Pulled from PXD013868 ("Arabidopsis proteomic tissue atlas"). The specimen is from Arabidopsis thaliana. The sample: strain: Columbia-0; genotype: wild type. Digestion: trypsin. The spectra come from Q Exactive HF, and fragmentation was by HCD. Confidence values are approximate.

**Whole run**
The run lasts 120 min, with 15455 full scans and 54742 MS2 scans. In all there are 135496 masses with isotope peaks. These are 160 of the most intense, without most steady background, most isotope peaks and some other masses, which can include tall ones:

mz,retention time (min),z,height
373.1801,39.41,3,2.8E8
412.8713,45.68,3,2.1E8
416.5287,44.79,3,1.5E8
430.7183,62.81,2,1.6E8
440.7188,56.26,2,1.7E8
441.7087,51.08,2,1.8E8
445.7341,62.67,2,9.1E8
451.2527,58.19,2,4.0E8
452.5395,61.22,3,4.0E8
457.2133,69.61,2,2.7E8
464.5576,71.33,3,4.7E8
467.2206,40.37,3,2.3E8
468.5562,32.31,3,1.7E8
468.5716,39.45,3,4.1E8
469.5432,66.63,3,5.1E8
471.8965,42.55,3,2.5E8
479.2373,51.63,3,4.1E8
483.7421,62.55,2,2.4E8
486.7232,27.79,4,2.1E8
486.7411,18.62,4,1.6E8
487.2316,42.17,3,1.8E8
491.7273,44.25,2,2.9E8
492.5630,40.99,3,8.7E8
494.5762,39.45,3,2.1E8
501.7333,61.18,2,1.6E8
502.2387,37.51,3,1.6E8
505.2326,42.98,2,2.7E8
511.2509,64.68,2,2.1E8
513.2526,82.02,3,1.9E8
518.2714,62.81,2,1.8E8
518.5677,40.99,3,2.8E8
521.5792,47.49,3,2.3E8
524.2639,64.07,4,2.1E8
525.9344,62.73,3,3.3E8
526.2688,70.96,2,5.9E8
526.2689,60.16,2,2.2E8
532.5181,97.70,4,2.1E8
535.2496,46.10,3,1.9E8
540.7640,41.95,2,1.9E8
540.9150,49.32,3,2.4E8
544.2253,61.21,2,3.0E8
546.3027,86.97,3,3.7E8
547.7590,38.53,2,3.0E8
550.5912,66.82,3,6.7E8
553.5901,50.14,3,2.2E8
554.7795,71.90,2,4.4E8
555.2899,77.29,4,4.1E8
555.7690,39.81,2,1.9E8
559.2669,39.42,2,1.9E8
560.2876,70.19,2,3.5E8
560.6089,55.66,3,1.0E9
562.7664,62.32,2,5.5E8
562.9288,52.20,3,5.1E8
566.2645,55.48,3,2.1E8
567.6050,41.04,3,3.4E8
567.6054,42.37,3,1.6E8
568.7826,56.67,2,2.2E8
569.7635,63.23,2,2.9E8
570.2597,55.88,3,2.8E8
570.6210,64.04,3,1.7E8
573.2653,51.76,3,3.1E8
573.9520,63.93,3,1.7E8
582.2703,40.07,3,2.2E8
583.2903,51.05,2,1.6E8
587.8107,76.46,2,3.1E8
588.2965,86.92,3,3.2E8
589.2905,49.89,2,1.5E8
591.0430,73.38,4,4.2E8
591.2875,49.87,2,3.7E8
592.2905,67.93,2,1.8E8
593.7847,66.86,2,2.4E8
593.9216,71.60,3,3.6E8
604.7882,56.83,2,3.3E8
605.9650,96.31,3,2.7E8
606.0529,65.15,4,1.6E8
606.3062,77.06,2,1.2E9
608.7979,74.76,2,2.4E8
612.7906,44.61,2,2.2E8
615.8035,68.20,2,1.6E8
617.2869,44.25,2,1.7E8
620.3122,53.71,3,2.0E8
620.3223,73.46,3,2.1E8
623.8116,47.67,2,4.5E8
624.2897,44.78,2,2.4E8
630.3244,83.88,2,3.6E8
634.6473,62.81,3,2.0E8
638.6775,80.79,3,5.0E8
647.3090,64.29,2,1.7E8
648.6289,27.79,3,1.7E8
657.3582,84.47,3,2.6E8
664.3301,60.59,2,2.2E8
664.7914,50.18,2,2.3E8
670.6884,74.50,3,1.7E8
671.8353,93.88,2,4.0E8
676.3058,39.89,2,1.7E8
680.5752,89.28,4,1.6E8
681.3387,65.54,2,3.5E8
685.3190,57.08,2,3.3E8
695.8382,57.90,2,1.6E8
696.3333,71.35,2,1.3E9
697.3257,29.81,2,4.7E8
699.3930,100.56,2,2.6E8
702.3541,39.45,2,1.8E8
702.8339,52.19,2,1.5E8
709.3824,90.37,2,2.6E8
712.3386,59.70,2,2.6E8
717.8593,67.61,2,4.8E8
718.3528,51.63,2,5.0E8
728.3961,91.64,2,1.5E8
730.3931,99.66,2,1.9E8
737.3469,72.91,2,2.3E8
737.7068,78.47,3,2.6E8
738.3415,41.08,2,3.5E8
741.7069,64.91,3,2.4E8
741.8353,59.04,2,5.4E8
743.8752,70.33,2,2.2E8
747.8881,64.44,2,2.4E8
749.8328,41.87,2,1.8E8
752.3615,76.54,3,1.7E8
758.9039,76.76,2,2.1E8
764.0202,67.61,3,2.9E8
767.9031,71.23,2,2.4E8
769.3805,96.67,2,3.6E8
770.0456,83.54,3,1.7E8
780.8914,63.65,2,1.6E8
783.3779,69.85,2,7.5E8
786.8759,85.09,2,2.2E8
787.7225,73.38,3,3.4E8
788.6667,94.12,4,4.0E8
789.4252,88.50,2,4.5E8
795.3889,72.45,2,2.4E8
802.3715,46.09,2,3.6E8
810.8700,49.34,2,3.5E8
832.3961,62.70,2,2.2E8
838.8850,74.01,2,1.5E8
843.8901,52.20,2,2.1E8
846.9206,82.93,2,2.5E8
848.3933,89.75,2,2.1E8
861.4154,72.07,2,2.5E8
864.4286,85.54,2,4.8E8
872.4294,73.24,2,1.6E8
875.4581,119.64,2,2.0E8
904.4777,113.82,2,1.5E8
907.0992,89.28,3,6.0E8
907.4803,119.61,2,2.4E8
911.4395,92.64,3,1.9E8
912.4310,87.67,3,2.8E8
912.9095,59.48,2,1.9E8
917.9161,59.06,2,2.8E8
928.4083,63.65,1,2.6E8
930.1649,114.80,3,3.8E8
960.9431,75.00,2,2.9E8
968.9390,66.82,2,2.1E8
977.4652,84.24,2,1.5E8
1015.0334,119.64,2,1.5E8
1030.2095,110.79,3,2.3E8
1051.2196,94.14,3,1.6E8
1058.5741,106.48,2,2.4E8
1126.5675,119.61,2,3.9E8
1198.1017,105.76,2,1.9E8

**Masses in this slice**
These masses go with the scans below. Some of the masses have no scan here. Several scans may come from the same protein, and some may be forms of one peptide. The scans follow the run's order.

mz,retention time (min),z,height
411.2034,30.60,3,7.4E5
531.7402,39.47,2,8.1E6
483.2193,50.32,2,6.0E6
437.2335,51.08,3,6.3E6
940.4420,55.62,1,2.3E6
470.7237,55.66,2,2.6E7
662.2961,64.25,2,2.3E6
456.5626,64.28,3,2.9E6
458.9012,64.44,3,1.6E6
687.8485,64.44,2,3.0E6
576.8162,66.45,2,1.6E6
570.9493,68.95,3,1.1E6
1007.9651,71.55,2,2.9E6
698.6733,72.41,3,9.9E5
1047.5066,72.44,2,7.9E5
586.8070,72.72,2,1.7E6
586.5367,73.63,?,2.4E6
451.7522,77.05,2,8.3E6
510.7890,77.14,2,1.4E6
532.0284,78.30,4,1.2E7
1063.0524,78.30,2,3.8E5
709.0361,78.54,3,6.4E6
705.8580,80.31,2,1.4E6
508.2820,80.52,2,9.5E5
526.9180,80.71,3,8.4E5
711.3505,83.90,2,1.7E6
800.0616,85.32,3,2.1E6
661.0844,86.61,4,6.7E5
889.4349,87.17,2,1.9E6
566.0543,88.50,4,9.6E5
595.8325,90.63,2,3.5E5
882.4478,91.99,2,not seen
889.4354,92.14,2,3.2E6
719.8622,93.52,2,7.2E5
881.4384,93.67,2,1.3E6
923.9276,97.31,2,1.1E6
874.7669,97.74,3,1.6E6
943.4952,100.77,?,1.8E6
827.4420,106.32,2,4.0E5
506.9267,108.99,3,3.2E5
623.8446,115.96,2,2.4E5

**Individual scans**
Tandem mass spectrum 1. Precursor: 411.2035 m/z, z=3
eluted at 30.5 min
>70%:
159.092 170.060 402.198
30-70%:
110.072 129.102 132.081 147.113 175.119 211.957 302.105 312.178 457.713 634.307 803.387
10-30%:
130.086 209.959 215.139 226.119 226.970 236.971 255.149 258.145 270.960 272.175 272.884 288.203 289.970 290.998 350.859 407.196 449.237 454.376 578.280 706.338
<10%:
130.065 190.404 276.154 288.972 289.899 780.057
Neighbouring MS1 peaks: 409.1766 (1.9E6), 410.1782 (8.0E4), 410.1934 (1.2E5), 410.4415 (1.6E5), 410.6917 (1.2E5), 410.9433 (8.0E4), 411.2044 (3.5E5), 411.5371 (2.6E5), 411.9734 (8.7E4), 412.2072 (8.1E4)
Fragment annotation: 175.119 = y1, 312.178 = y2, 449.237 = y3, 578.280 = y4, 706.338 = y5, 803.387 = y6, 402.198 = y6(2+), 457.713 = y7-H2O(2+), 272.175 = a2, 226.119 = int(PQ), 110.072 = imm. H, 159.092 = imm. W
Plausible peptides:
1) WLEPQEHHR	99%
Protein: F-box protein ETP1 (ETP1, Q9LJ68)

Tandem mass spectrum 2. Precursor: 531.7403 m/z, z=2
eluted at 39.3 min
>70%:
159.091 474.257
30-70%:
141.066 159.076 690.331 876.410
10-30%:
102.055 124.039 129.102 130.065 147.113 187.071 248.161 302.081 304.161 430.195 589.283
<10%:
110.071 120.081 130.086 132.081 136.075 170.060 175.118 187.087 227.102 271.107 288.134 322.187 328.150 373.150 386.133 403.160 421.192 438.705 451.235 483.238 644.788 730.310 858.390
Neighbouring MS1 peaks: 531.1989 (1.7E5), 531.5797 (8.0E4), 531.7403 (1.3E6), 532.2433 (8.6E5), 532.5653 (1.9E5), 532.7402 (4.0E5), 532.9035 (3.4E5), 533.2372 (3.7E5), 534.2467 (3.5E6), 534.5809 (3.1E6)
Fragment annotation: 147.113 = y1, 248.161 = y2, 474.257 = y4, 589.283 = y5, 690.331 = y6, 876.410 = y7, 438.705 = y7(2+), 187.071 = b2, 373.150 = b3, 129.102 = y1-H2O, 130.086 = y1-NH3, 430.195 = y7-NH3(2+), 159.076 = a2, 227.102 = int(PE), 288.134 = int(WT), 328.150 = int(PET), 403.160 = int(WTD), 102.055 = imm. E, 159.091 = imm. W
Plausible peptides:
1) GEWTDPETK	99%
Protein: Mitochondrial uncoupling protein 5 (PUMP5, Q9SJY5)

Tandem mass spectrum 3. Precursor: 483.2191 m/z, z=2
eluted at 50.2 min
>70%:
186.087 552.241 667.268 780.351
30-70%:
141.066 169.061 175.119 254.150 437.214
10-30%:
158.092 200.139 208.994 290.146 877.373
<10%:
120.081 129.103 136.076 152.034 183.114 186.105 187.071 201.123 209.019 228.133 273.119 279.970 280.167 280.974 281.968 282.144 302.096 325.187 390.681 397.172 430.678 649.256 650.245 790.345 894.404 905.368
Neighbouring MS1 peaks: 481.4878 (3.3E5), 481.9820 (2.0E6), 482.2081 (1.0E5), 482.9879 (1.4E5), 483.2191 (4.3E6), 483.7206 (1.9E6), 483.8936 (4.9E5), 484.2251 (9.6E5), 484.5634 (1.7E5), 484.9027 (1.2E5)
Fragment annotation: 175.119 = y1, 290.146 = y2, 437.214 = y3, 552.241 = y4, 667.268 = y5, 780.351 = y6, 390.681 = y6(2+), 186.087 = b2, 273.119 = y2-NH3, 649.256 = y5-H2O, 650.245 = y5-NH3, 877.373 = y7-NH3, 169.061 = b2-NH3, 282.144 = b3-NH3, 397.172 = b4-NH3, 158.092 = a2, 200.139 = int(NL-CO), 228.133 = int(NL), 120.081 = imm. F
Plausible peptides:
1) ANLN(deam)DFDR	99%
Protein: Large ribosomal subunit protein eL14y (RPL14B, Q9T043)

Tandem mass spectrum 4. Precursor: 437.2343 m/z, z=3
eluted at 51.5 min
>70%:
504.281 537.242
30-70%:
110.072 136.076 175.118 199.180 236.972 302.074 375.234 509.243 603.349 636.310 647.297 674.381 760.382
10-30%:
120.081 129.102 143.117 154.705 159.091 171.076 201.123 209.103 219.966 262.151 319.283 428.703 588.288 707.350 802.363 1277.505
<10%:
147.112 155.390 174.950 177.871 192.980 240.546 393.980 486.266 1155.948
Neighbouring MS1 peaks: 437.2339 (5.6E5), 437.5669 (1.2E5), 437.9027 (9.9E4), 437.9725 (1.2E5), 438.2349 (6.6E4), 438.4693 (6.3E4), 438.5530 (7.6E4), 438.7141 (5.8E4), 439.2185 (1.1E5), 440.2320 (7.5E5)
Fragment annotation: 175.118 = y1, 262.151 = y2, 375.234 = y3, 504.281 = y4, 603.349 = y5, 674.381 = y6, 209.103 = b2, 537.242 = b6, 636.310 = b7, 707.350 = b8, 486.266 = y4-H2O, 509.243 = a6, 201.123 = int(LS), 110.072 = imm. H
Plausible peptides:
1) AHDGGVVAVELSR	99%
Protein: Transducin/WD40 repeat-like superfamily protein (TWD40-2, F4KIH8)

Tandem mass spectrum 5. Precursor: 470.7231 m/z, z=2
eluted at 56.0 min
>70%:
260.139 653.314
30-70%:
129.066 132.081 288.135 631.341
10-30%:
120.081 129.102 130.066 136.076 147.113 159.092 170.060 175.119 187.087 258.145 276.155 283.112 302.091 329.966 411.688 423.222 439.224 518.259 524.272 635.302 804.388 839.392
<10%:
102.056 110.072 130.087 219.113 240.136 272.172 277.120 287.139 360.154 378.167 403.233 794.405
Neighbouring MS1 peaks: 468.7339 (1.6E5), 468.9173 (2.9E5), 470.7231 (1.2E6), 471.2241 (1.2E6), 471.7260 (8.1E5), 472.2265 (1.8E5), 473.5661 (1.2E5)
Fragment annotation: 147.113 = y1, 276.155 = y2, 423.222 = y3, 524.272 = y4, 653.314 = y5, 839.392 = y6, 288.135 = b2, 129.102 = y1-H2O, 130.087 = y1-NH3, 258.145 = y2-H2O, 635.302 = y5-H2O, 411.688 = y6-NH3(2+), 260.139 = a2, 277.120 = int(FE), 360.154 = int(ETF-H2O), 378.167 = int(ETF), 102.056 = imm. E, 120.081 = imm. F, 159.092 = imm. W
Plausible peptides:
1) TWETFEK	99%
Protein: Exocyst complex component SEC6 (SEC6, Q94AI6)

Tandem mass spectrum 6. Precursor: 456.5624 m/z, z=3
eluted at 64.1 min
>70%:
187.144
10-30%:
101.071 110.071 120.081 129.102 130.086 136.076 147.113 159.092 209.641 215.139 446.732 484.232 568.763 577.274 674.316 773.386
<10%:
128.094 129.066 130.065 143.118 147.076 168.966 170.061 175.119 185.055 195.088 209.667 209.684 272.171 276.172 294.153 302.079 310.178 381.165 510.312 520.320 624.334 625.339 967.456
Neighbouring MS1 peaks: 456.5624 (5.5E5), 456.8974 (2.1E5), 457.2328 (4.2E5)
Fragment annotation: 147.113 = y1, 310.178 = y2, 674.316 = y5, 773.386 = y6, 967.456 = y8, 484.232 = y8(2+), 577.274 = y9(2+), 215.139 = b2, 129.102 = y1-H2O, 130.086 = y1-NH3, 147.076 = y2-NH3(2+), 568.763 = y9-NH3(2+), 187.144 = a2, 195.088 = int(GH), 381.165 = int(WGH), 110.071 = imm. H, 136.076 = imm. Y, 159.092 = imm. W
Plausible peptides:
1) TLWGHVSNYYK	99%
Protein: Exocyst complex component SEC6 (SEC6, Q94AI6)

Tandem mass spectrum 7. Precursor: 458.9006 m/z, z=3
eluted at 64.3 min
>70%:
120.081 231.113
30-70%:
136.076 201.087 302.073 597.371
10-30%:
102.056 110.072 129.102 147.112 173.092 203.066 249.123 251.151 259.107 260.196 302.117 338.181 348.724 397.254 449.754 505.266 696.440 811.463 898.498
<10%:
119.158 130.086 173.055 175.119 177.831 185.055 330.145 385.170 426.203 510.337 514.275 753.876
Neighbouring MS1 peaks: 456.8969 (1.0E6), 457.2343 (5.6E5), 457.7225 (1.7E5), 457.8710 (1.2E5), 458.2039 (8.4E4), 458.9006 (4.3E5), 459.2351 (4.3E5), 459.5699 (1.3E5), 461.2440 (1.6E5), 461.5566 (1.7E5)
Fragment annotation: 147.112 = y1, 260.196 = y2, 397.254 = y3, 510.337 = y4, 597.371 = y5, 696.440 = y6, 348.724 = y6(2+), 811.463 = y7, 898.498 = y8, 449.754 = y8(2+), 514.275 = y9(2+), 129.102 = y1-H2O, 130.086 = y1-NH3, 505.266 = y9-H2O(2+), 259.107 = b2-H2O, 330.145 = b3-H2O, 102.056 = a1, 249.123 = a2, 173.092 = int(AE-CO), 185.055 = int(SD-H2O), 201.087 = int(AE), 203.066 = int(SD), 251.151 = int(LH), 338.181 = int(SLH), 110.072 = imm. H, 120.081 = imm. F
Plausible peptides:
1) EFAESDVSLHLK	99%
Protein: THO complex subunit 6 (THO6, Q8L4M1)

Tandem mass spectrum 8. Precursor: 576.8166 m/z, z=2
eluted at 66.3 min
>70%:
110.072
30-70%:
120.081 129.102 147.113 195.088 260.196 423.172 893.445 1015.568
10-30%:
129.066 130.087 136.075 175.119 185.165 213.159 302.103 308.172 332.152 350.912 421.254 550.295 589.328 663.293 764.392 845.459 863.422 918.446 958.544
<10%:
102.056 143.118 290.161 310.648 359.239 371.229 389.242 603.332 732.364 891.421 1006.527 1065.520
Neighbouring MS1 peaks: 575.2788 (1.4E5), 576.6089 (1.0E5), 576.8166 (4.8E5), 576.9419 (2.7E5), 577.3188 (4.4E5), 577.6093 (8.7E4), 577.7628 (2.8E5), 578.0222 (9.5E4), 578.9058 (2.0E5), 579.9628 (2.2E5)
Fragment annotation: 147.113 = y1, 260.196 = y2, 389.242 = y3, 603.332 = y5, 732.364 = y6, 845.459 = y7, 958.544 = y8, 1015.568 = y9, 195.088 = b2, 308.172 = b3, 421.254 = b4, 550.295 = b5, 764.392 = b7, 893.445 = b8, 1006.527 = b9, 129.102 = y1-H2O, 130.087 = y1-NH3, 371.229 = y3-H2O, 290.161 = b3-H2O, 102.056 = imm. E, 110.072 = imm. H
Plausible peptides:
1) HGLLEVDELK	99%
Protein: Uncharacterized protein (AXX17_At5g58320, A0A178UJ04)

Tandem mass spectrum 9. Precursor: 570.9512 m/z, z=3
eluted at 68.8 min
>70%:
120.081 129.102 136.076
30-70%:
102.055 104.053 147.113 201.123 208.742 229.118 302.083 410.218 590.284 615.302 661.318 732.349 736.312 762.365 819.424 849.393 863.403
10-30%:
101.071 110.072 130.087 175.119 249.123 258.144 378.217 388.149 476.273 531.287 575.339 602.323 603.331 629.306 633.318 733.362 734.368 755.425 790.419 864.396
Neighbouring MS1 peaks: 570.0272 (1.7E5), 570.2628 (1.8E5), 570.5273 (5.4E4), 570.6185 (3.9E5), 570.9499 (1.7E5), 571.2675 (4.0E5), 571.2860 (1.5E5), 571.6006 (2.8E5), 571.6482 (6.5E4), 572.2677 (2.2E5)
Fragment annotation: 147.113 = y1, 476.273 = y4, 575.339 = y5, 819.424 = y7, 410.218 = y7(2+), 615.302 = b5, 762.365 = b6, 129.102 = y1-H2O, 130.087 = y1-NH3, 258.144 = y2-H2O, 755.425 = y7-CH4SO, 378.217 = y7-CH4SO(2+), 734.368 = a6, 102.055 = imm. E, 104.053 = imm. M, 120.081 = imm. F
Plausible peptides:
1) KLEDEFEPM(ox)VLSEK selected as M+1	90%
Protein: Transcription elongation factor SPT6-like (At1g63210, Q9CAM1)

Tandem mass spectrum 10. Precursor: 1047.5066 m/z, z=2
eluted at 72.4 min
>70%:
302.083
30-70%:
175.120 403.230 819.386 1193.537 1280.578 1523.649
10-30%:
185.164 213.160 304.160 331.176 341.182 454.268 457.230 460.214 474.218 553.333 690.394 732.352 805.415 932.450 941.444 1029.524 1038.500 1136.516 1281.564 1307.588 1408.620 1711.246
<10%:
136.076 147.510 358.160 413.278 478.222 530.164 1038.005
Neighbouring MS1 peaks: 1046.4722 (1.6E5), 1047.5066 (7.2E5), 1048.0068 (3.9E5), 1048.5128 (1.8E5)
Fragment annotation: 175.120 = y1, 304.160 = y2, 403.230 = y3, 732.352 = y6, 819.386 = y7, 932.450 = y8, 1136.516 = y10, 1193.537 = y11, 1280.578 = y12, 1408.620 = y13, 1523.649 = y14, 941.444 = y18(2+), 213.160 = b2, 454.268 = b5-H2O, 553.333 = b6-H2O, 185.164 = a2, 1038.500 = p-H2O(2+)
Plausible peptides:
1) LVTGTVDQSGGM(ox)LSDDVVER	99%
Protein: Ferredoxin C 1, chloroplastic (FDC1, O23344)

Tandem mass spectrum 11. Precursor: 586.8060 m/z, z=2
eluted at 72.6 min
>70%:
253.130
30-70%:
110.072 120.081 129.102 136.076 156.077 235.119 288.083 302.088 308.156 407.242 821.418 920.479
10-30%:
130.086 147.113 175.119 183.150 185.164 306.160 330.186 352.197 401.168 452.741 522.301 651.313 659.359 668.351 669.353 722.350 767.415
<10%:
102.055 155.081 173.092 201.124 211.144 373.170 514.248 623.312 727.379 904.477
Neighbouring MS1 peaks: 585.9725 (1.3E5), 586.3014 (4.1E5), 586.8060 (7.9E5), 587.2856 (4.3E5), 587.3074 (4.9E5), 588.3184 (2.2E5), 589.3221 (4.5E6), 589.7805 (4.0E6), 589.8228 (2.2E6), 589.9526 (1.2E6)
Fragment annotation: 156.077 = y1, 253.130 = y2, 352.197 = y3, 522.301 = y5, 659.359 = y6, 330.186 = y6(2+), 288.083 = b3, 401.168 = b4, 514.248 = b5, 651.313 = b6, 722.350 = b7, 821.418 = b8, 920.479 = b9, 235.119 = y2-H2O, 373.170 = a4, 623.312 = a6, 407.242 = int(HAVV), 110.072 = imm. H
Plausible peptides:
1) DGDLLHAVVPH	99%
Protein: Dihydroorotase, mitochondrial (PYR4, O04904)

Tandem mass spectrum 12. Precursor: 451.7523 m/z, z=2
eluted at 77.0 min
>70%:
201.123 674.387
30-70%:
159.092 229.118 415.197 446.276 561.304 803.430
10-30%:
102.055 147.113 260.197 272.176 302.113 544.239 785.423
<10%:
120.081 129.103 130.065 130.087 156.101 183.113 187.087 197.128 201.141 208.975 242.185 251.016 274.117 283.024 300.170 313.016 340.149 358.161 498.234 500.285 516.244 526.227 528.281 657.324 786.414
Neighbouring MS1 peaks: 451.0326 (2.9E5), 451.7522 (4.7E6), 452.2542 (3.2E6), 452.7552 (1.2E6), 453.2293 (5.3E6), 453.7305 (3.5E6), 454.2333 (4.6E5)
Fragment annotation: 147.113 = y1, 260.197 = y2, 446.276 = y3, 561.304 = y4, 674.387 = y5, 803.430 = y6, 229.118 = b2, 129.103 = y1-H2O, 130.087 = y1-NH3, 242.185 = y2-H2O, 785.423 = y6-H2O, 201.123 = a2, 272.176 = int(WI-CO), 274.117 = int(DW-CO), 300.170 = int(WI), 302.113 = int(DW), 340.149 = int(EID-H2O), 358.161 = int(EID), 415.197 = int(IDW), 528.281 = int(IDWI), 544.239 = int(EIDW), 102.055 = imm. E, 159.092 = imm. W
Plausible peptides:
1) VEIDWIK	99%
Protein: Probable complex I intermediate-associated protein 30 (At1g17350, Q9LQI7)

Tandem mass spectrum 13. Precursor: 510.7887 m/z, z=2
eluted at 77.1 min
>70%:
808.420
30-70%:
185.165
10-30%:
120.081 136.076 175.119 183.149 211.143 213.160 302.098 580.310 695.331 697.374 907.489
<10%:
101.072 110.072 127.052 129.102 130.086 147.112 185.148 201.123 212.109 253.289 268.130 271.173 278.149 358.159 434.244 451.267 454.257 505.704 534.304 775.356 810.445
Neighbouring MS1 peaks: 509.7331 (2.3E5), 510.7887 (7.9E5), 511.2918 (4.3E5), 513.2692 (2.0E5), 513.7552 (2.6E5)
Fragment annotation: 175.119 = y1, 451.267 = y3, 580.310 = y4, 695.331 = y5, 808.420 = y6, 907.489 = y7, 213.160 = b2, 434.244 = y3-NH3, 185.165 = a2, 358.159 = int(LDE), 136.076 = imm. Y
Plausible peptides:
1) IVLDEYLR	99%
Protein: Transcription elongation factor SPT6-like (At1g63210, Q9CAM1)

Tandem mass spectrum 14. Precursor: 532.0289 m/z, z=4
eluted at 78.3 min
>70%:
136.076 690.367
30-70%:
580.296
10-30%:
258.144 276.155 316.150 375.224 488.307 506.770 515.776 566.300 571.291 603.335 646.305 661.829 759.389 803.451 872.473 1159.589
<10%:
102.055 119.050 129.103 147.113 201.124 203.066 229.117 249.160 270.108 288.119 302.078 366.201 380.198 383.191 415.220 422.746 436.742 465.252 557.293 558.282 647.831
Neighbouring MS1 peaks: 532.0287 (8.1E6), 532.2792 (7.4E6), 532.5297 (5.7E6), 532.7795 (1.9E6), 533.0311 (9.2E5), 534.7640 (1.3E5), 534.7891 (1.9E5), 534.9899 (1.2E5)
Fragment annotation: 147.113 = y1, 276.155 = y2, 375.224 = y3, 488.307 = y4, 603.335 = y5, 690.367 = y6, 803.451 = y7, 646.305 = b6, 759.389 = b7, 380.198 = b7(2+), 872.473 = b8, 436.742 = b8(2+), 465.252 = b9(2+), 515.776 = b10(2+), 1159.589 = b11, 580.296 = b11(2+), 661.829 = b12(2+), 129.103 = y1-H2O, 258.144 = y2-H2O, 506.770 = b10-H2O(2+), 571.291 = b11-H2O(2+), 201.124 = int(IS), 203.066 = int(SD), 229.117 = int(DL), 270.108 = int(GTE-H2O), 288.119 = int(GTE), 316.150 = int(ISD), 415.220 = int(SDLV), 102.055 = imm. E, 136.076 = imm. Y
Plausible peptides:
1) LNSHGHIIGTEYISDLVEK	99%
Protein: hypothetical protein (AT9943_LOCUS11747, A0A7G2EPN5)

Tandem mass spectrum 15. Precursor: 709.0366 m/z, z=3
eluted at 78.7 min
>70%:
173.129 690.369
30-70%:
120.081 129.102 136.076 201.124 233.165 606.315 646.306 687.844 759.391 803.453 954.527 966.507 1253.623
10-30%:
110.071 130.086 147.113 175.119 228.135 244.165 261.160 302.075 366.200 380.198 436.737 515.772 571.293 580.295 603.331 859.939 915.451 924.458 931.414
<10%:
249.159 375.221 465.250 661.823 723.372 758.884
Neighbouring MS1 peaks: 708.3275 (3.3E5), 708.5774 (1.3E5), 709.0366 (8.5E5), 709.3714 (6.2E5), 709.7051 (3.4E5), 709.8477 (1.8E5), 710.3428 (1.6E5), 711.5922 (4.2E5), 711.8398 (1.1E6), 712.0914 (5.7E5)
The same neutral mass as scan 14, in a different charge state and at about the same time. Recurring here: scan 14's b10(2+), b11(2+), b12(2+), y1, y3, y5, y6 and y7.
Fragment annotation: 147.113 = y1, 375.221 = y3, 603.331 = y5, 690.369 = y6, 803.453 = y7, 966.507 = y8, 1253.623 = y11, 228.135 = b2, 646.306 = b6, 759.391 = b7, 380.198 = b7(2+), 436.737 = b8(2+), 465.250 = b9(2+), 515.772 = b10(2+), 580.295 = b11(2+), 661.823 = b12(2+), 129.102 = y1-H2O, 130.086 = y1-NH3, 571.293 = b11-H2O(2+), 173.129 = int(IS-CO), 201.124 = int(IS), 110.071 = imm. H, 136.076 = imm. Y
Plausible peptides:
1) LNSHGHIIGTEYISDLVEK	99%
Protein: hypothetical protein (AT9943_LOCUS11747, A0A7G2EPN5)

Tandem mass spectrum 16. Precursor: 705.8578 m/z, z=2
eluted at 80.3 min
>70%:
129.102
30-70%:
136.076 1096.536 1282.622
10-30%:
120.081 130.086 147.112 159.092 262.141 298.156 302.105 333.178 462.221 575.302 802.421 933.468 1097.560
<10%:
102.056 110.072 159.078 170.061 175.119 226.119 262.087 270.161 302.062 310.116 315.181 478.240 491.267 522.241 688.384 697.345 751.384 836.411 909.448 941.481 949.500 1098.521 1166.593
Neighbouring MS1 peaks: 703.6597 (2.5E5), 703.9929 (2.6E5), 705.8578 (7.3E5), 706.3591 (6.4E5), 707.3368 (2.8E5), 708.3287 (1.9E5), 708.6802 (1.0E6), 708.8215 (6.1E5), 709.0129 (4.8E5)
Fragment annotation: 147.112 = y1, 262.141 = y2, 333.178 = y3, 462.221 = y4, 575.302 = y5, 688.384 = y6, 802.421 = y7, 933.468 = y8, 1096.536 = y9, 1282.622 = y10, 315.181 = b2, 478.240 = b3, 836.411 = b6, 949.500 = b7, 129.102 = y1-H2O, 130.086 = y1-NH3, 298.156 = b2-NH3, 697.345 = p-NH3(2+), 522.241 = int(YMNI), 102.056 = imm. E, 136.076 = imm. Y, 159.092 = imm. W
Plausible peptides:
1) KWYMNILEADK	99%
Protein: Exocyst complex component SEC6 (SEC6, Q94AI6)

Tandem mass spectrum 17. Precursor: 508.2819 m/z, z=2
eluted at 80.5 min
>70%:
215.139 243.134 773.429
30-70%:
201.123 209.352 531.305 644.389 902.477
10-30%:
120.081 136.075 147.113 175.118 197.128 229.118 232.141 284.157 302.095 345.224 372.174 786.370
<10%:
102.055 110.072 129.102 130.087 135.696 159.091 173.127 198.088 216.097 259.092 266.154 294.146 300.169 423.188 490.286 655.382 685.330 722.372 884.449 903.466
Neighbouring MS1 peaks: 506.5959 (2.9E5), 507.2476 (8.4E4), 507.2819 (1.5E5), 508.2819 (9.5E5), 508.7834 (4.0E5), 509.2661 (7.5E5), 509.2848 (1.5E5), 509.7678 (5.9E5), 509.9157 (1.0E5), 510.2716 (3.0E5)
Fragment annotation: 175.118 = y1, 232.141 = y2, 345.224 = y3, 531.305 = y4, 266.154 = y4(2+), 644.389 = y5, 773.429 = y6, 902.477 = y7, 243.134 = b2, 372.174 = b3, 884.449 = y7-H2O, 215.139 = a2, 259.092 = int(EE), 300.169 = int(LW), 102.055 = imm. E, 159.091 = imm. W
Plausible peptides:
1) LEELWLGR	99%
Protein: Protein phosphatase 1 regulatory inhibitor subunit PPP1R7 homolog (At5g19680, Q84WJ9)

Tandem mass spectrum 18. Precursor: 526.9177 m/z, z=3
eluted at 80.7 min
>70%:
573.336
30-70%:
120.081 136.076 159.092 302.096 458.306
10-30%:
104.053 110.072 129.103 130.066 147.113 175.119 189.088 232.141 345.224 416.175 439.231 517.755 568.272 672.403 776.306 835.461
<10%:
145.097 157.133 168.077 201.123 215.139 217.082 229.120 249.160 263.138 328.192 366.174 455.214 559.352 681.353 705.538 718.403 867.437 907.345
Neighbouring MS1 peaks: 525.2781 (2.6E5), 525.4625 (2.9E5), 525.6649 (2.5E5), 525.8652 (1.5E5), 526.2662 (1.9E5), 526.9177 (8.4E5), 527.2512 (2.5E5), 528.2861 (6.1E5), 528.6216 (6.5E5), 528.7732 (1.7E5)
Fragment annotation: 175.119 = y1, 232.141 = y2, 345.224 = y3, 458.306 = y4, 573.336 = y5, 672.403 = y6, 229.120 = b2, 366.174 = b3, 776.306 = b6, 907.345 = b7, 201.123 = a2, 104.053 = imm. M, 110.072 = imm. H, 136.076 = imm. Y
Plausible peptides:
1) LDHYSC(cam)MVDLLGR	99%
Protein: hypothetical protein (AT9943_LOCUS16070, A0A7G2F1S7) (or a close relative)

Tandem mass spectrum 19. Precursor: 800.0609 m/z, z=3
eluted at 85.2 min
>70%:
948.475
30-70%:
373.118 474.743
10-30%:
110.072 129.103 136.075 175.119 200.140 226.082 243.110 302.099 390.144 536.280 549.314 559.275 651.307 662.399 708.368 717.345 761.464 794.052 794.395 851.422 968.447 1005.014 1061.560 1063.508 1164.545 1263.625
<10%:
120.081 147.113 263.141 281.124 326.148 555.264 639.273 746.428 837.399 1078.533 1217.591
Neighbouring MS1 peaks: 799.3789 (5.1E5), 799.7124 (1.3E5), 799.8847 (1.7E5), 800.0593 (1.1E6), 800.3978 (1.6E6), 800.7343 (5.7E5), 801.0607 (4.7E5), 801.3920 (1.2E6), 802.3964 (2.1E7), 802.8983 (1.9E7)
Fragment annotation: 175.119 = y1, 536.280 = y4, 651.307 = y5, 851.422 = y7, 948.475 = y8, 474.743 = y8(2+), 1063.508 = y9, 1164.545 = y10, 1263.625 = y11, 1005.014 = y18(2+), 1078.533 = y19(2+), 243.110 = b2, 390.144 = b3, 226.082 = b2-NH3, 373.118 = b3-NH3, 559.275 = b10-H2O(2+), 1217.591 = b11-NH3, 717.345 = b13-NH3(2+), 794.052 = p-H2O(3+), 794.395 = p-NH3(3+), 110.072 = imm. H, 120.081 = imm. F
Plausible peptides:
1) QNM(ox)PLLVHGEVTDPSIDVFDR	99%
Protein: Dihydroorotase, mitochondrial (PYR4, O04904)

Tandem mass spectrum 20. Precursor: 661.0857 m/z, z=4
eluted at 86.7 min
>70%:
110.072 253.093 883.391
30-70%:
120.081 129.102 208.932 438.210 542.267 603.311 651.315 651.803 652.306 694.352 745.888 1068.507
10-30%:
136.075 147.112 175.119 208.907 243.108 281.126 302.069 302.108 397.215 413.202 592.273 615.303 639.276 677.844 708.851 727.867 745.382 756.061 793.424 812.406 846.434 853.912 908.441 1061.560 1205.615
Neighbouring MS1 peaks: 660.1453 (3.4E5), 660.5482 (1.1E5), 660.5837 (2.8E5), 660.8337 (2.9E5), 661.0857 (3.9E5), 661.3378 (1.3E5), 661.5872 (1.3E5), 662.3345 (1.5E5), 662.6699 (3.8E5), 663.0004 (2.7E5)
Fragment annotation: 147.112 = y1, 694.352 = y5, 793.424 = y6, 397.215 = y6(2+), 908.441 = y7, 1205.615 = y10, 603.311 = y10(2+), 853.912 = y15(2+), 615.303 = y16(3+), 756.061 = y20(3+), 243.108 = b2, 129.102 = y1-H2O, 652.306 = y11-NH3(2+), 708.851 = b13-H2O(2+), 413.202 = int(VTDP), 110.072 = imm. H, 120.081 = imm. F
Plausible peptides:
1) QNMPLLVHGEVTDPSIDVFDREK selected as M+2	90%
Protein: Dihydroorotase, mitochondrial (PYR4, O04904)

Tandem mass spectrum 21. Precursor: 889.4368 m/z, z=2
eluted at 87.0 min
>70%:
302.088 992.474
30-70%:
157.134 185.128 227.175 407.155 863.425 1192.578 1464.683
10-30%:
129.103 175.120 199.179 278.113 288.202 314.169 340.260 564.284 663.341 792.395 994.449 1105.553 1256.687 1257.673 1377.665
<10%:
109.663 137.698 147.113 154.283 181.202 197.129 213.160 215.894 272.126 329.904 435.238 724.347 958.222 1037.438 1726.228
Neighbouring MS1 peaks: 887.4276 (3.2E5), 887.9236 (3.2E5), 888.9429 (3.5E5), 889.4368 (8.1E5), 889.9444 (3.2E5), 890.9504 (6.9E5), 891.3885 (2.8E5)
Fragment annotation: 175.120 = y1, 288.202 = y2, 435.238 = y3, 564.284 = y4, 663.341 = y5, 792.395 = y6, 863.425 = y7, 992.474 = y8, 1105.553 = y9, 1192.578 = y10, 1377.665 = y12, 1464.683 = y13, 185.128 = b2, 314.169 = b3, 724.347 = y13-NH3(2+), 157.134 = a2
Plausible peptides:
1) ALESGQSIEAEVEM(ox)LR	99%
Protein: At5g04420 (T32M21_20, Q9LZ83)

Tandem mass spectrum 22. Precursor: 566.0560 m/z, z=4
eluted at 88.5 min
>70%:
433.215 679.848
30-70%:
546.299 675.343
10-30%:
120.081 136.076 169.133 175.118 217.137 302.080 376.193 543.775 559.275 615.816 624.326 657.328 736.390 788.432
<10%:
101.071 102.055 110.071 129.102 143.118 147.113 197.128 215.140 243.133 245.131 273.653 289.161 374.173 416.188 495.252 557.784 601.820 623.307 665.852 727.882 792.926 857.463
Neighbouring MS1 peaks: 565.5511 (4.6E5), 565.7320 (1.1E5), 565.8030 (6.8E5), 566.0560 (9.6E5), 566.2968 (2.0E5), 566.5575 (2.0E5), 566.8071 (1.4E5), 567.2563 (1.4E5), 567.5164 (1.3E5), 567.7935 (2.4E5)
Fragment annotation: 175.118 = y1, 289.161 = y2, 376.193 = y3, 433.215 = y4, 546.299 = y5, 273.653 = y5(2+), 675.343 = y6, 788.432 = y7, 245.131 = b2, 374.173 = b3, 559.275 = b9(2+), 615.816 = b10(2+), 679.848 = b11(2+), 736.390 = b12(2+), 792.926 = b13(2+), 416.188 = y4-NH3, 657.328 = y6-H2O, 727.882 = b12-NH3(2+), 217.137 = a2, 215.140 = int(EI-CO), 243.133 = int(EI), 101.071 = imm. Q, 102.055 = imm. E, 110.071 = imm. H
Plausible peptides:
1) IMEIEHLHNLQILELGSNR selected as M+2	99%
Protein: Protein phosphatase 1 regulatory inhibitor subunit PPP1R7 homolog (At5g19680, Q84WJ9)

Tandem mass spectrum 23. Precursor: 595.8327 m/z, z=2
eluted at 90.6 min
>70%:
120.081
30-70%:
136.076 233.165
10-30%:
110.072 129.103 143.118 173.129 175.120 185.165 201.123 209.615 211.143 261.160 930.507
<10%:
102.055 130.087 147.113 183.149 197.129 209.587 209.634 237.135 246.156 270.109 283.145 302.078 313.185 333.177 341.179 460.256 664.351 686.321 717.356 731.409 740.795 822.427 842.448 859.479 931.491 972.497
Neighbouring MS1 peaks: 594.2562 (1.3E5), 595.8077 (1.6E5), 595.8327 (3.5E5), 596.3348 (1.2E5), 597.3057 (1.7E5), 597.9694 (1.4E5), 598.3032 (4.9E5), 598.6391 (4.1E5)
Fragment annotation: 147.113 = y1, 333.177 = y3, 731.409 = y6, 930.507 = y8, 261.160 = b2, 460.256 = b4, 129.103 = y1-H2O, 130.087 = y1-NH3, 842.448 = y7-NH3, 233.165 = a2, 313.185 = int(LAQ), 120.081 = imm. F
Plausible peptides:
1) FLAQLWVADK	99%
Protein: Phospholipid scramblase (At2g04940, A0A654EWZ5)

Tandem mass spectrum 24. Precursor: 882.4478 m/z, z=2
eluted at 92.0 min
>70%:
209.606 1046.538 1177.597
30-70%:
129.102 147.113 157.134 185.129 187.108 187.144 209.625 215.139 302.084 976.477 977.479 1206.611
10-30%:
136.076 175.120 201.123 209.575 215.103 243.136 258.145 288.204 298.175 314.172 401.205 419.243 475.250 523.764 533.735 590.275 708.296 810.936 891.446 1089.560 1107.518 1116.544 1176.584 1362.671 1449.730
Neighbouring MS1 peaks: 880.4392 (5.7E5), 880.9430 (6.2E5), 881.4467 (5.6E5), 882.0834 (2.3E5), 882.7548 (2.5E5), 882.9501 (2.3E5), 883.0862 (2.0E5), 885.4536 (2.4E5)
Fragment annotation: 175.120 = y1, 288.204 = y2, 419.243 = y3, 976.477 = y8, 1089.560 = y9, 1176.584 = y10, 185.129 = b2, 314.172 = b3, 401.205 = b4, 157.134 = a2, 977.479 = y8 iso1, 1177.597 = y10 iso1
Plausible peptides:
1) ALESGQSIEAEVEMLR selected as M+2	85%
2) another sequence or form	15%
Protein: At5g04420 (T32M21_20, Q9LZ83)

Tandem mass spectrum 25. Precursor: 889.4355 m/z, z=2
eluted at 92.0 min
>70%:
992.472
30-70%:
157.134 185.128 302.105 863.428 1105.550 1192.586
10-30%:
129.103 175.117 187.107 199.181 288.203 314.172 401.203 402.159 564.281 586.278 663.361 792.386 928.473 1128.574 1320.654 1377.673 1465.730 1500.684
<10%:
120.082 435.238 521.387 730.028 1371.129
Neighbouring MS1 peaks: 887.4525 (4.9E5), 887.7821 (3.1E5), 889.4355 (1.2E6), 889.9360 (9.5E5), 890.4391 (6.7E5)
Same precursor as scan 21, but 5 min later. The peaks in common include scan 21's y3, y4, y6, y7, y8, y9, y10 and y12.
Fragment annotation: 175.117 = y1, 288.203 = y2, 435.238 = y3, 564.281 = y4, 663.361 = y5, 792.386 = y6, 863.428 = y7, 992.472 = y8, 1105.550 = y9, 1192.586 = y10, 1320.654 = y11, 1377.673 = y12, 185.128 = b2, 314.172 = b3, 401.203 = b4, 586.278 = b6, 928.473 = y8-CH4SO, 157.134 = a2, 402.159 = int(ESGQ)
Plausible peptides:
1) ALESGQSIEAEVEM(ox)LR	99%
Protein: At5g04420 (T32M21_20, Q9LZ83)

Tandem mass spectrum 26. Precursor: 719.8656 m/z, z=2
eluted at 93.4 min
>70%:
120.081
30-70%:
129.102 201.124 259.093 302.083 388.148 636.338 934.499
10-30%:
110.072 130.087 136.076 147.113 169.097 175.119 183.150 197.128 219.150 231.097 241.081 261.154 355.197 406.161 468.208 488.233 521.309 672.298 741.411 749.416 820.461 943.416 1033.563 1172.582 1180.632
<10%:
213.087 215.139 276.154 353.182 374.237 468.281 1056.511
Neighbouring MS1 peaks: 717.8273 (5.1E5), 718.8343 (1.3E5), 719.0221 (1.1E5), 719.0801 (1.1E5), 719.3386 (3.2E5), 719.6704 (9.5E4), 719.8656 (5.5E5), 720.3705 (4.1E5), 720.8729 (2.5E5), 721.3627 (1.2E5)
Fragment annotation: 147.113 = y1, 261.154 = y2, 374.237 = y3, 521.309 = y4, 636.338 = y5, 749.416 = y6, 820.461 = y7, 934.499 = y8, 1033.563 = y9, 1180.632 = y10, 259.093 = b2, 406.161 = b3, 129.102 = y1-H2O, 130.087 = y1-NH3, 241.081 = b2-H2O, 388.148 = b3-H2O, 672.298 = b6-H2O, 231.097 = a2, 120.081 = imm. F
Plausible peptides:
1) EEFVNAIDFINK	99%
Protein: Phosphoinositide phosphatase SAC3 (SAC3, Q7XZU2)

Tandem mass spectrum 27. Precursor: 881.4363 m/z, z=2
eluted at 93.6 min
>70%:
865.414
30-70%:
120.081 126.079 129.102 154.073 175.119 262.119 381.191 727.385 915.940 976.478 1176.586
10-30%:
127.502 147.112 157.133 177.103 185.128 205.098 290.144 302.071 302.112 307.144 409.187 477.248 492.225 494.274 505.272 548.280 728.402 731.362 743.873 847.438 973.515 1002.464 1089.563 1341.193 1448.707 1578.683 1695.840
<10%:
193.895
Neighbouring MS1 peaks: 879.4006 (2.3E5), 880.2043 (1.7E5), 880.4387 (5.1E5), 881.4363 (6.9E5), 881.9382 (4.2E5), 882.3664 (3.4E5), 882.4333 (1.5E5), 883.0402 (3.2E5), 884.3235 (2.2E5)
Against scan 25, this peptide measures about 16.00 Da lighter. Shared peaks include that scan's b2 and y1. Shifted by that mass: that scan's y7 to 847.438, y8 to 976.478, y9 to 1089.563, y10 to 1176.586.
Fragment annotation: 175.119 = y1, 847.438 = y7, 976.478 = y8, 1089.563 = y9, 1176.586 = y10, 1448.707 = y13, 185.128 = b2, 157.133 = a2
Plausible peptides:
1) ALESGQSIEAEVEMLR	99%
Protein: At5g04420 (T32M21_20, Q9LZ83)

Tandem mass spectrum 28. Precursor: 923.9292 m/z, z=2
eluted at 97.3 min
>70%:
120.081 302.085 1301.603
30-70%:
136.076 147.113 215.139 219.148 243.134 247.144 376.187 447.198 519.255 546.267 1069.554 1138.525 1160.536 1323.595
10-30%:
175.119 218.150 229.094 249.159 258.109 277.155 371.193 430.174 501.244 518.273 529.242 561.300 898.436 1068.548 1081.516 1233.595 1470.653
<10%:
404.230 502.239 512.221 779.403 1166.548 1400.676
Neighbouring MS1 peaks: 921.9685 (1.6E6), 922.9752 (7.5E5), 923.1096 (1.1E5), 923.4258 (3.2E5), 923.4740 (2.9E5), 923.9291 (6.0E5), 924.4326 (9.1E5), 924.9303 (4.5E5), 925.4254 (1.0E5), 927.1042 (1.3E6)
Fragment annotation: 147.113 = y1, 218.150 = y2, 404.230 = y3, 519.255 = y4, 1081.516 = y9, 1138.525 = y10, 1301.603 = y11, 1400.676 = y12, 447.198 = b4, 546.267 = b5, 501.244 = y4-H2O, 430.174 = b4-NH3, 529.242 = b5-NH3, 518.273 = a5, 219.148 = int(FV-CO), 229.094 = int(NN), 247.144 = int(FV), 120.081 = imm. F, 136.076 = imm. Y
Plausible peptides:
1) FANNVYGGMQFVDWAK	99%
Protein: Protein RETICULATA-RELATED 1, chloroplastic (RER1, Q9FGP9)

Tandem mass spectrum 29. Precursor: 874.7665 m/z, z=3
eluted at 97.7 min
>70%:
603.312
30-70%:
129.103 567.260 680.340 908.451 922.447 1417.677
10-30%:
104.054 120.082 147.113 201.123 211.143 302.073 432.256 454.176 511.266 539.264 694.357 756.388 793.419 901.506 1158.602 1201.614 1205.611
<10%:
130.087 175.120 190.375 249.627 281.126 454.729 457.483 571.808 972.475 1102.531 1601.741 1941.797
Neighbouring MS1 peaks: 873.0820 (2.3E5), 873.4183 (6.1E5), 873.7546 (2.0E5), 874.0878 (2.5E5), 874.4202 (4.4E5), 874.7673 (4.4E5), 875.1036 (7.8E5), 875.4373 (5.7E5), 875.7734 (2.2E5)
Fragment annotation: 147.113 = y1, 432.256 = y3, 694.357 = y5, 793.419 = y6, 908.451 = y7, 454.729 = y7(2+), 511.266 = y8(2+), 1205.611 = y10, 603.312 = y10(2+), 922.447 = y16(2+), 454.176 = b4, 567.260 = b5, 680.340 = b6, 1102.531 = b10, 1201.614 = b11, 1417.677 = b13, 1601.741 = b15, 129.103 = y1-H2O, 130.087 = y1-NH3, 539.264 = a5, 201.123 = int(VT), 211.143 = int(PL), 104.054 = imm. M, 120.082 = imm. F
Plausible peptides:
1) (pyro)-QNMPLLVHGEVTDPSIDVFDREK	99%
Protein: Dihydroorotase, mitochondrial (PYR4, O04904)

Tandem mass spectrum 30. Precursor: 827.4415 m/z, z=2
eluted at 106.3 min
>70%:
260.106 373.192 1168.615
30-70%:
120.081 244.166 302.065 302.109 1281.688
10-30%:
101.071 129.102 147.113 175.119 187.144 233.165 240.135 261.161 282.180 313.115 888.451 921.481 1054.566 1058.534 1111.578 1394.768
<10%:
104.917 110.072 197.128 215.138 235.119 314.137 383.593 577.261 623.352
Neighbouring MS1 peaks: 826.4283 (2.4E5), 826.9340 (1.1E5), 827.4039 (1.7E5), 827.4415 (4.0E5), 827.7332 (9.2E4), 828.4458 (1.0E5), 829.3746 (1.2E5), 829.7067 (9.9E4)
Fragment annotation: 175.119 = y1, 623.352 = y5, 1054.566 = y10, 1111.578 = y11, 1168.615 = y12, 1281.688 = y13, 1394.768 = y14, 260.106 = b2, 373.192 = b3, 120.081 = imm. F
Plausible peptides:
1) VC(cam)ILGGGFGGLYTALR	90%
Protein: Alternative NAD(P)H-ubiquinone oxidoreductase C1, chloroplastic/mitochondrial (NDC1, Q8GXR9)

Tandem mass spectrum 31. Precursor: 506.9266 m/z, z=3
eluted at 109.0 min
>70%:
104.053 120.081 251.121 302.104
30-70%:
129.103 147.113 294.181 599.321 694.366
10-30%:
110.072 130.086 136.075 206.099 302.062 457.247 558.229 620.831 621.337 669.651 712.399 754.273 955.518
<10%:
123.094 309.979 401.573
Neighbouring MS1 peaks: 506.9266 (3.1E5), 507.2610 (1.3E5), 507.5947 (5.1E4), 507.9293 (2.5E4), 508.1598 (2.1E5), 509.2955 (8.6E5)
Fragment annotation: 147.113 = y1, 294.181 = y2, 457.247 = y3, 599.321 = y5, 712.399 = y6, 955.518 = y8, 620.831 = y11(2+), 694.366 = y12(2+), 129.103 = y1-H2O, 130.086 = y1-NH3, 251.121 = a2, 104.053 = imm. M, 120.081 = imm. F, 136.075 = imm. Y, 621.337 = y11(2+) iso1
Plausible peptides:
1) MFGDLDKLAAYFK	99%
Protein: Transcription elongation factor SPT6-like (At1g63210, Q9CAM1)

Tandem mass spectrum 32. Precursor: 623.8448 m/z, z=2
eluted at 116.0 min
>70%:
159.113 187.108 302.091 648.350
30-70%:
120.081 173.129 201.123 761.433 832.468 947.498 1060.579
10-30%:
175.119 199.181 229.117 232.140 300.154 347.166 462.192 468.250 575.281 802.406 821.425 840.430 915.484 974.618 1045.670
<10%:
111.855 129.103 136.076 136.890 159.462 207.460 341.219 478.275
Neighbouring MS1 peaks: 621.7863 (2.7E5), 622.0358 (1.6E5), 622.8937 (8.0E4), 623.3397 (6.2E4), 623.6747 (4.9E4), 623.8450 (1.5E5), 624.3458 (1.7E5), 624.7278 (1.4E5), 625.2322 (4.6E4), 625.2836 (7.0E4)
Fragment annotation: 175.119 = y1, 648.350 = y5, 761.433 = y6, 832.468 = y7, 947.498 = y8, 1060.579 = y9, 187.108 = b2, 468.250 = b5-H2O, 159.113 = a2, 201.123 = int(LD-CO), 229.117 = int(LD), 300.154 = int(LDA)
Plausible peptides:
1) SVLDAITQMIR	99%
Protein: Mitochondrial uncoupling protein 5 (PUMP5, Q9SJY5)

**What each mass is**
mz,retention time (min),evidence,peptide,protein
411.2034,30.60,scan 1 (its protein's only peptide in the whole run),WLEPQEHHR,ETP1 (rests on one peptide)
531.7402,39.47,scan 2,GEWTDPETK,PUMP5
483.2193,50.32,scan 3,ANLN(deam)DFDR,RPL14B
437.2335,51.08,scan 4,AHDGGVVAVELSR,TWD40-2
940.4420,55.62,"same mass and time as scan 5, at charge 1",TWETFEK,SEC6
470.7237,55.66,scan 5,TWETFEK,SEC6
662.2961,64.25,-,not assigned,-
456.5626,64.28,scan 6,TLWGHVSNYYK,SEC6
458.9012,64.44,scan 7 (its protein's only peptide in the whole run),EFAESDVSLHLK,THO6 (rests on one peptide)
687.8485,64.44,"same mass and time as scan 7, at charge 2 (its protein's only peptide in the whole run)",EFAESDVSLHLK,THO6 (rests on one peptide)
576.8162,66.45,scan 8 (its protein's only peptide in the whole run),HGLLEVDELK,Uncharacterized protein (A0A178UJ04) (rests on one peptide)
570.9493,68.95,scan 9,KLEDEFEPM(ox)VLSEK selected as M+1,At1g63210
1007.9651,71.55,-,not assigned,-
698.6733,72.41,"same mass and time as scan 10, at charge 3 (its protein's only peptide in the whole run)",LVTGTVDQSGGM(ox)LSDDVVER,FDC1 (rests on one peptide)
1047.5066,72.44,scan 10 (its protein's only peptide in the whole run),LVTGTVDQSGGM(ox)LSDDVVER,FDC1 (rests on one peptide)
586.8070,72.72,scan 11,DGDLLHAVVPH,PYR4
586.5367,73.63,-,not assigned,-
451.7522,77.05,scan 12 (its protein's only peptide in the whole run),VEIDWIK,At1g17350 (rests on one peptide)
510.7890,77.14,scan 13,IVLDEYLR,At1g63210
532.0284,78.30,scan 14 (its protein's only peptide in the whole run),LNSHGHIIGTEYISDLVEK,hypothetical protein (A0A7G2EPN5) (rests on one peptide)
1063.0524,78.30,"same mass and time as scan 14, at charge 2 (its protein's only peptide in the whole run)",LNSHGHIIGTEYISDLVEK,hypothetical protein (A0A7G2EPN5) (rests on one peptide)
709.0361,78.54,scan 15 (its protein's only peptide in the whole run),LNSHGHIIGTEYISDLVEK,hypothetical protein (A0A7G2EPN5) (rests on one peptide)
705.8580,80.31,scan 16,KWYMNILEADK,SEC6
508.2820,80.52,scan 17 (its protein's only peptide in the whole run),LEELWLGR,At5g19680 (rests on one peptide)
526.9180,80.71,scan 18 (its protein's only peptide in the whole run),LDHYSC(cam)MVDLLGR,hypothetical protein (A0A7G2F1S7) (or a close relative) (rests on one peptide)
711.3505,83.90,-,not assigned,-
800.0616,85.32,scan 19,QNM(ox)PLLVHGEVTDPSIDVFDR,PYR4
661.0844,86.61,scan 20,QNMPLLVHGEVTDPSIDVFDREK selected as M+2,PYR4
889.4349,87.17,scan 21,ALESGQSIEAEVEM(ox)LR,At5g04420 (Q9LZ83)
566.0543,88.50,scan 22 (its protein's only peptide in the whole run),IMEIEHLHNLQILELGSNR selected as M+2,At5g19680 (rests on one peptide)
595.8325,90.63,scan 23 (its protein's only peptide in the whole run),FLAQLWVADK,Phospholipid scramblase (A0A654EWZ5) (rests on one peptide)
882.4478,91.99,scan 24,ALESGQSIEAEVEMLR selected as M+2,At5g04420 (Q9LZ83)
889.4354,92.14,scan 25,ALESGQSIEAEVEM(ox)LR,At5g04420 (Q9LZ83)
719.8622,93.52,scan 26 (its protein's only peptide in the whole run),EEFVNAIDFINK,SAC3 (rests on one peptide)
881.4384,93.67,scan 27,ALESGQSIEAEVEMLR,At5g04420 (Q9LZ83)
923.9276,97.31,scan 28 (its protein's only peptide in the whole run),FANNVYGGMQFVDWAK,RER1 (rests on one peptide)
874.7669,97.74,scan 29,(pyro)-QNMPLLVHGEVTDPSIDVFDREK,PYR4
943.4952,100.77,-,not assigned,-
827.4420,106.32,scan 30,VC(cam)ILGGGFGGLYTALR,NDC1
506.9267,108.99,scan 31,MFGDLDKLAAYFK,At1g63210
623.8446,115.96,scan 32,SVLDAITQMIR,PUMP5

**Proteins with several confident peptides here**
- Scans 2 and 32: 2 peptides of Mitochondrial uncoupling protein 5 (PUMP5, Q9SJY5). These scans cover residues 107-115 and 163-173 of its 313 residues.
- Scans 5, 6 and 16: 3 peptides of Exocyst complex component SEC6 (SEC6, Q94AI6). These scans cover residues 179-196 and 409-419 of its 752 residues.
- Scans 9, 13 and 31: 3 peptides of Transcription elongation factor SPT6-like (At1g63210, Q9CAM1). These scans cover residues 172-185, 958-965 and 1304-1316 of its 1322 residues.
- Scans 11, 19, 20 and 29: 3 peptides of Dihydroorotase, mitochondrial (PYR4, O04904). These scans cover residues 49-59 and 161-183 of its 377 residues.
- Scans 17 and 22: 2 peptides of Protein phosphatase 1 regulatory inhibitor subunit PPP1R7 homolog (At5g19680, Q84WJ9). These scans cover residues 147-165 and 178-185 of its 328 residues.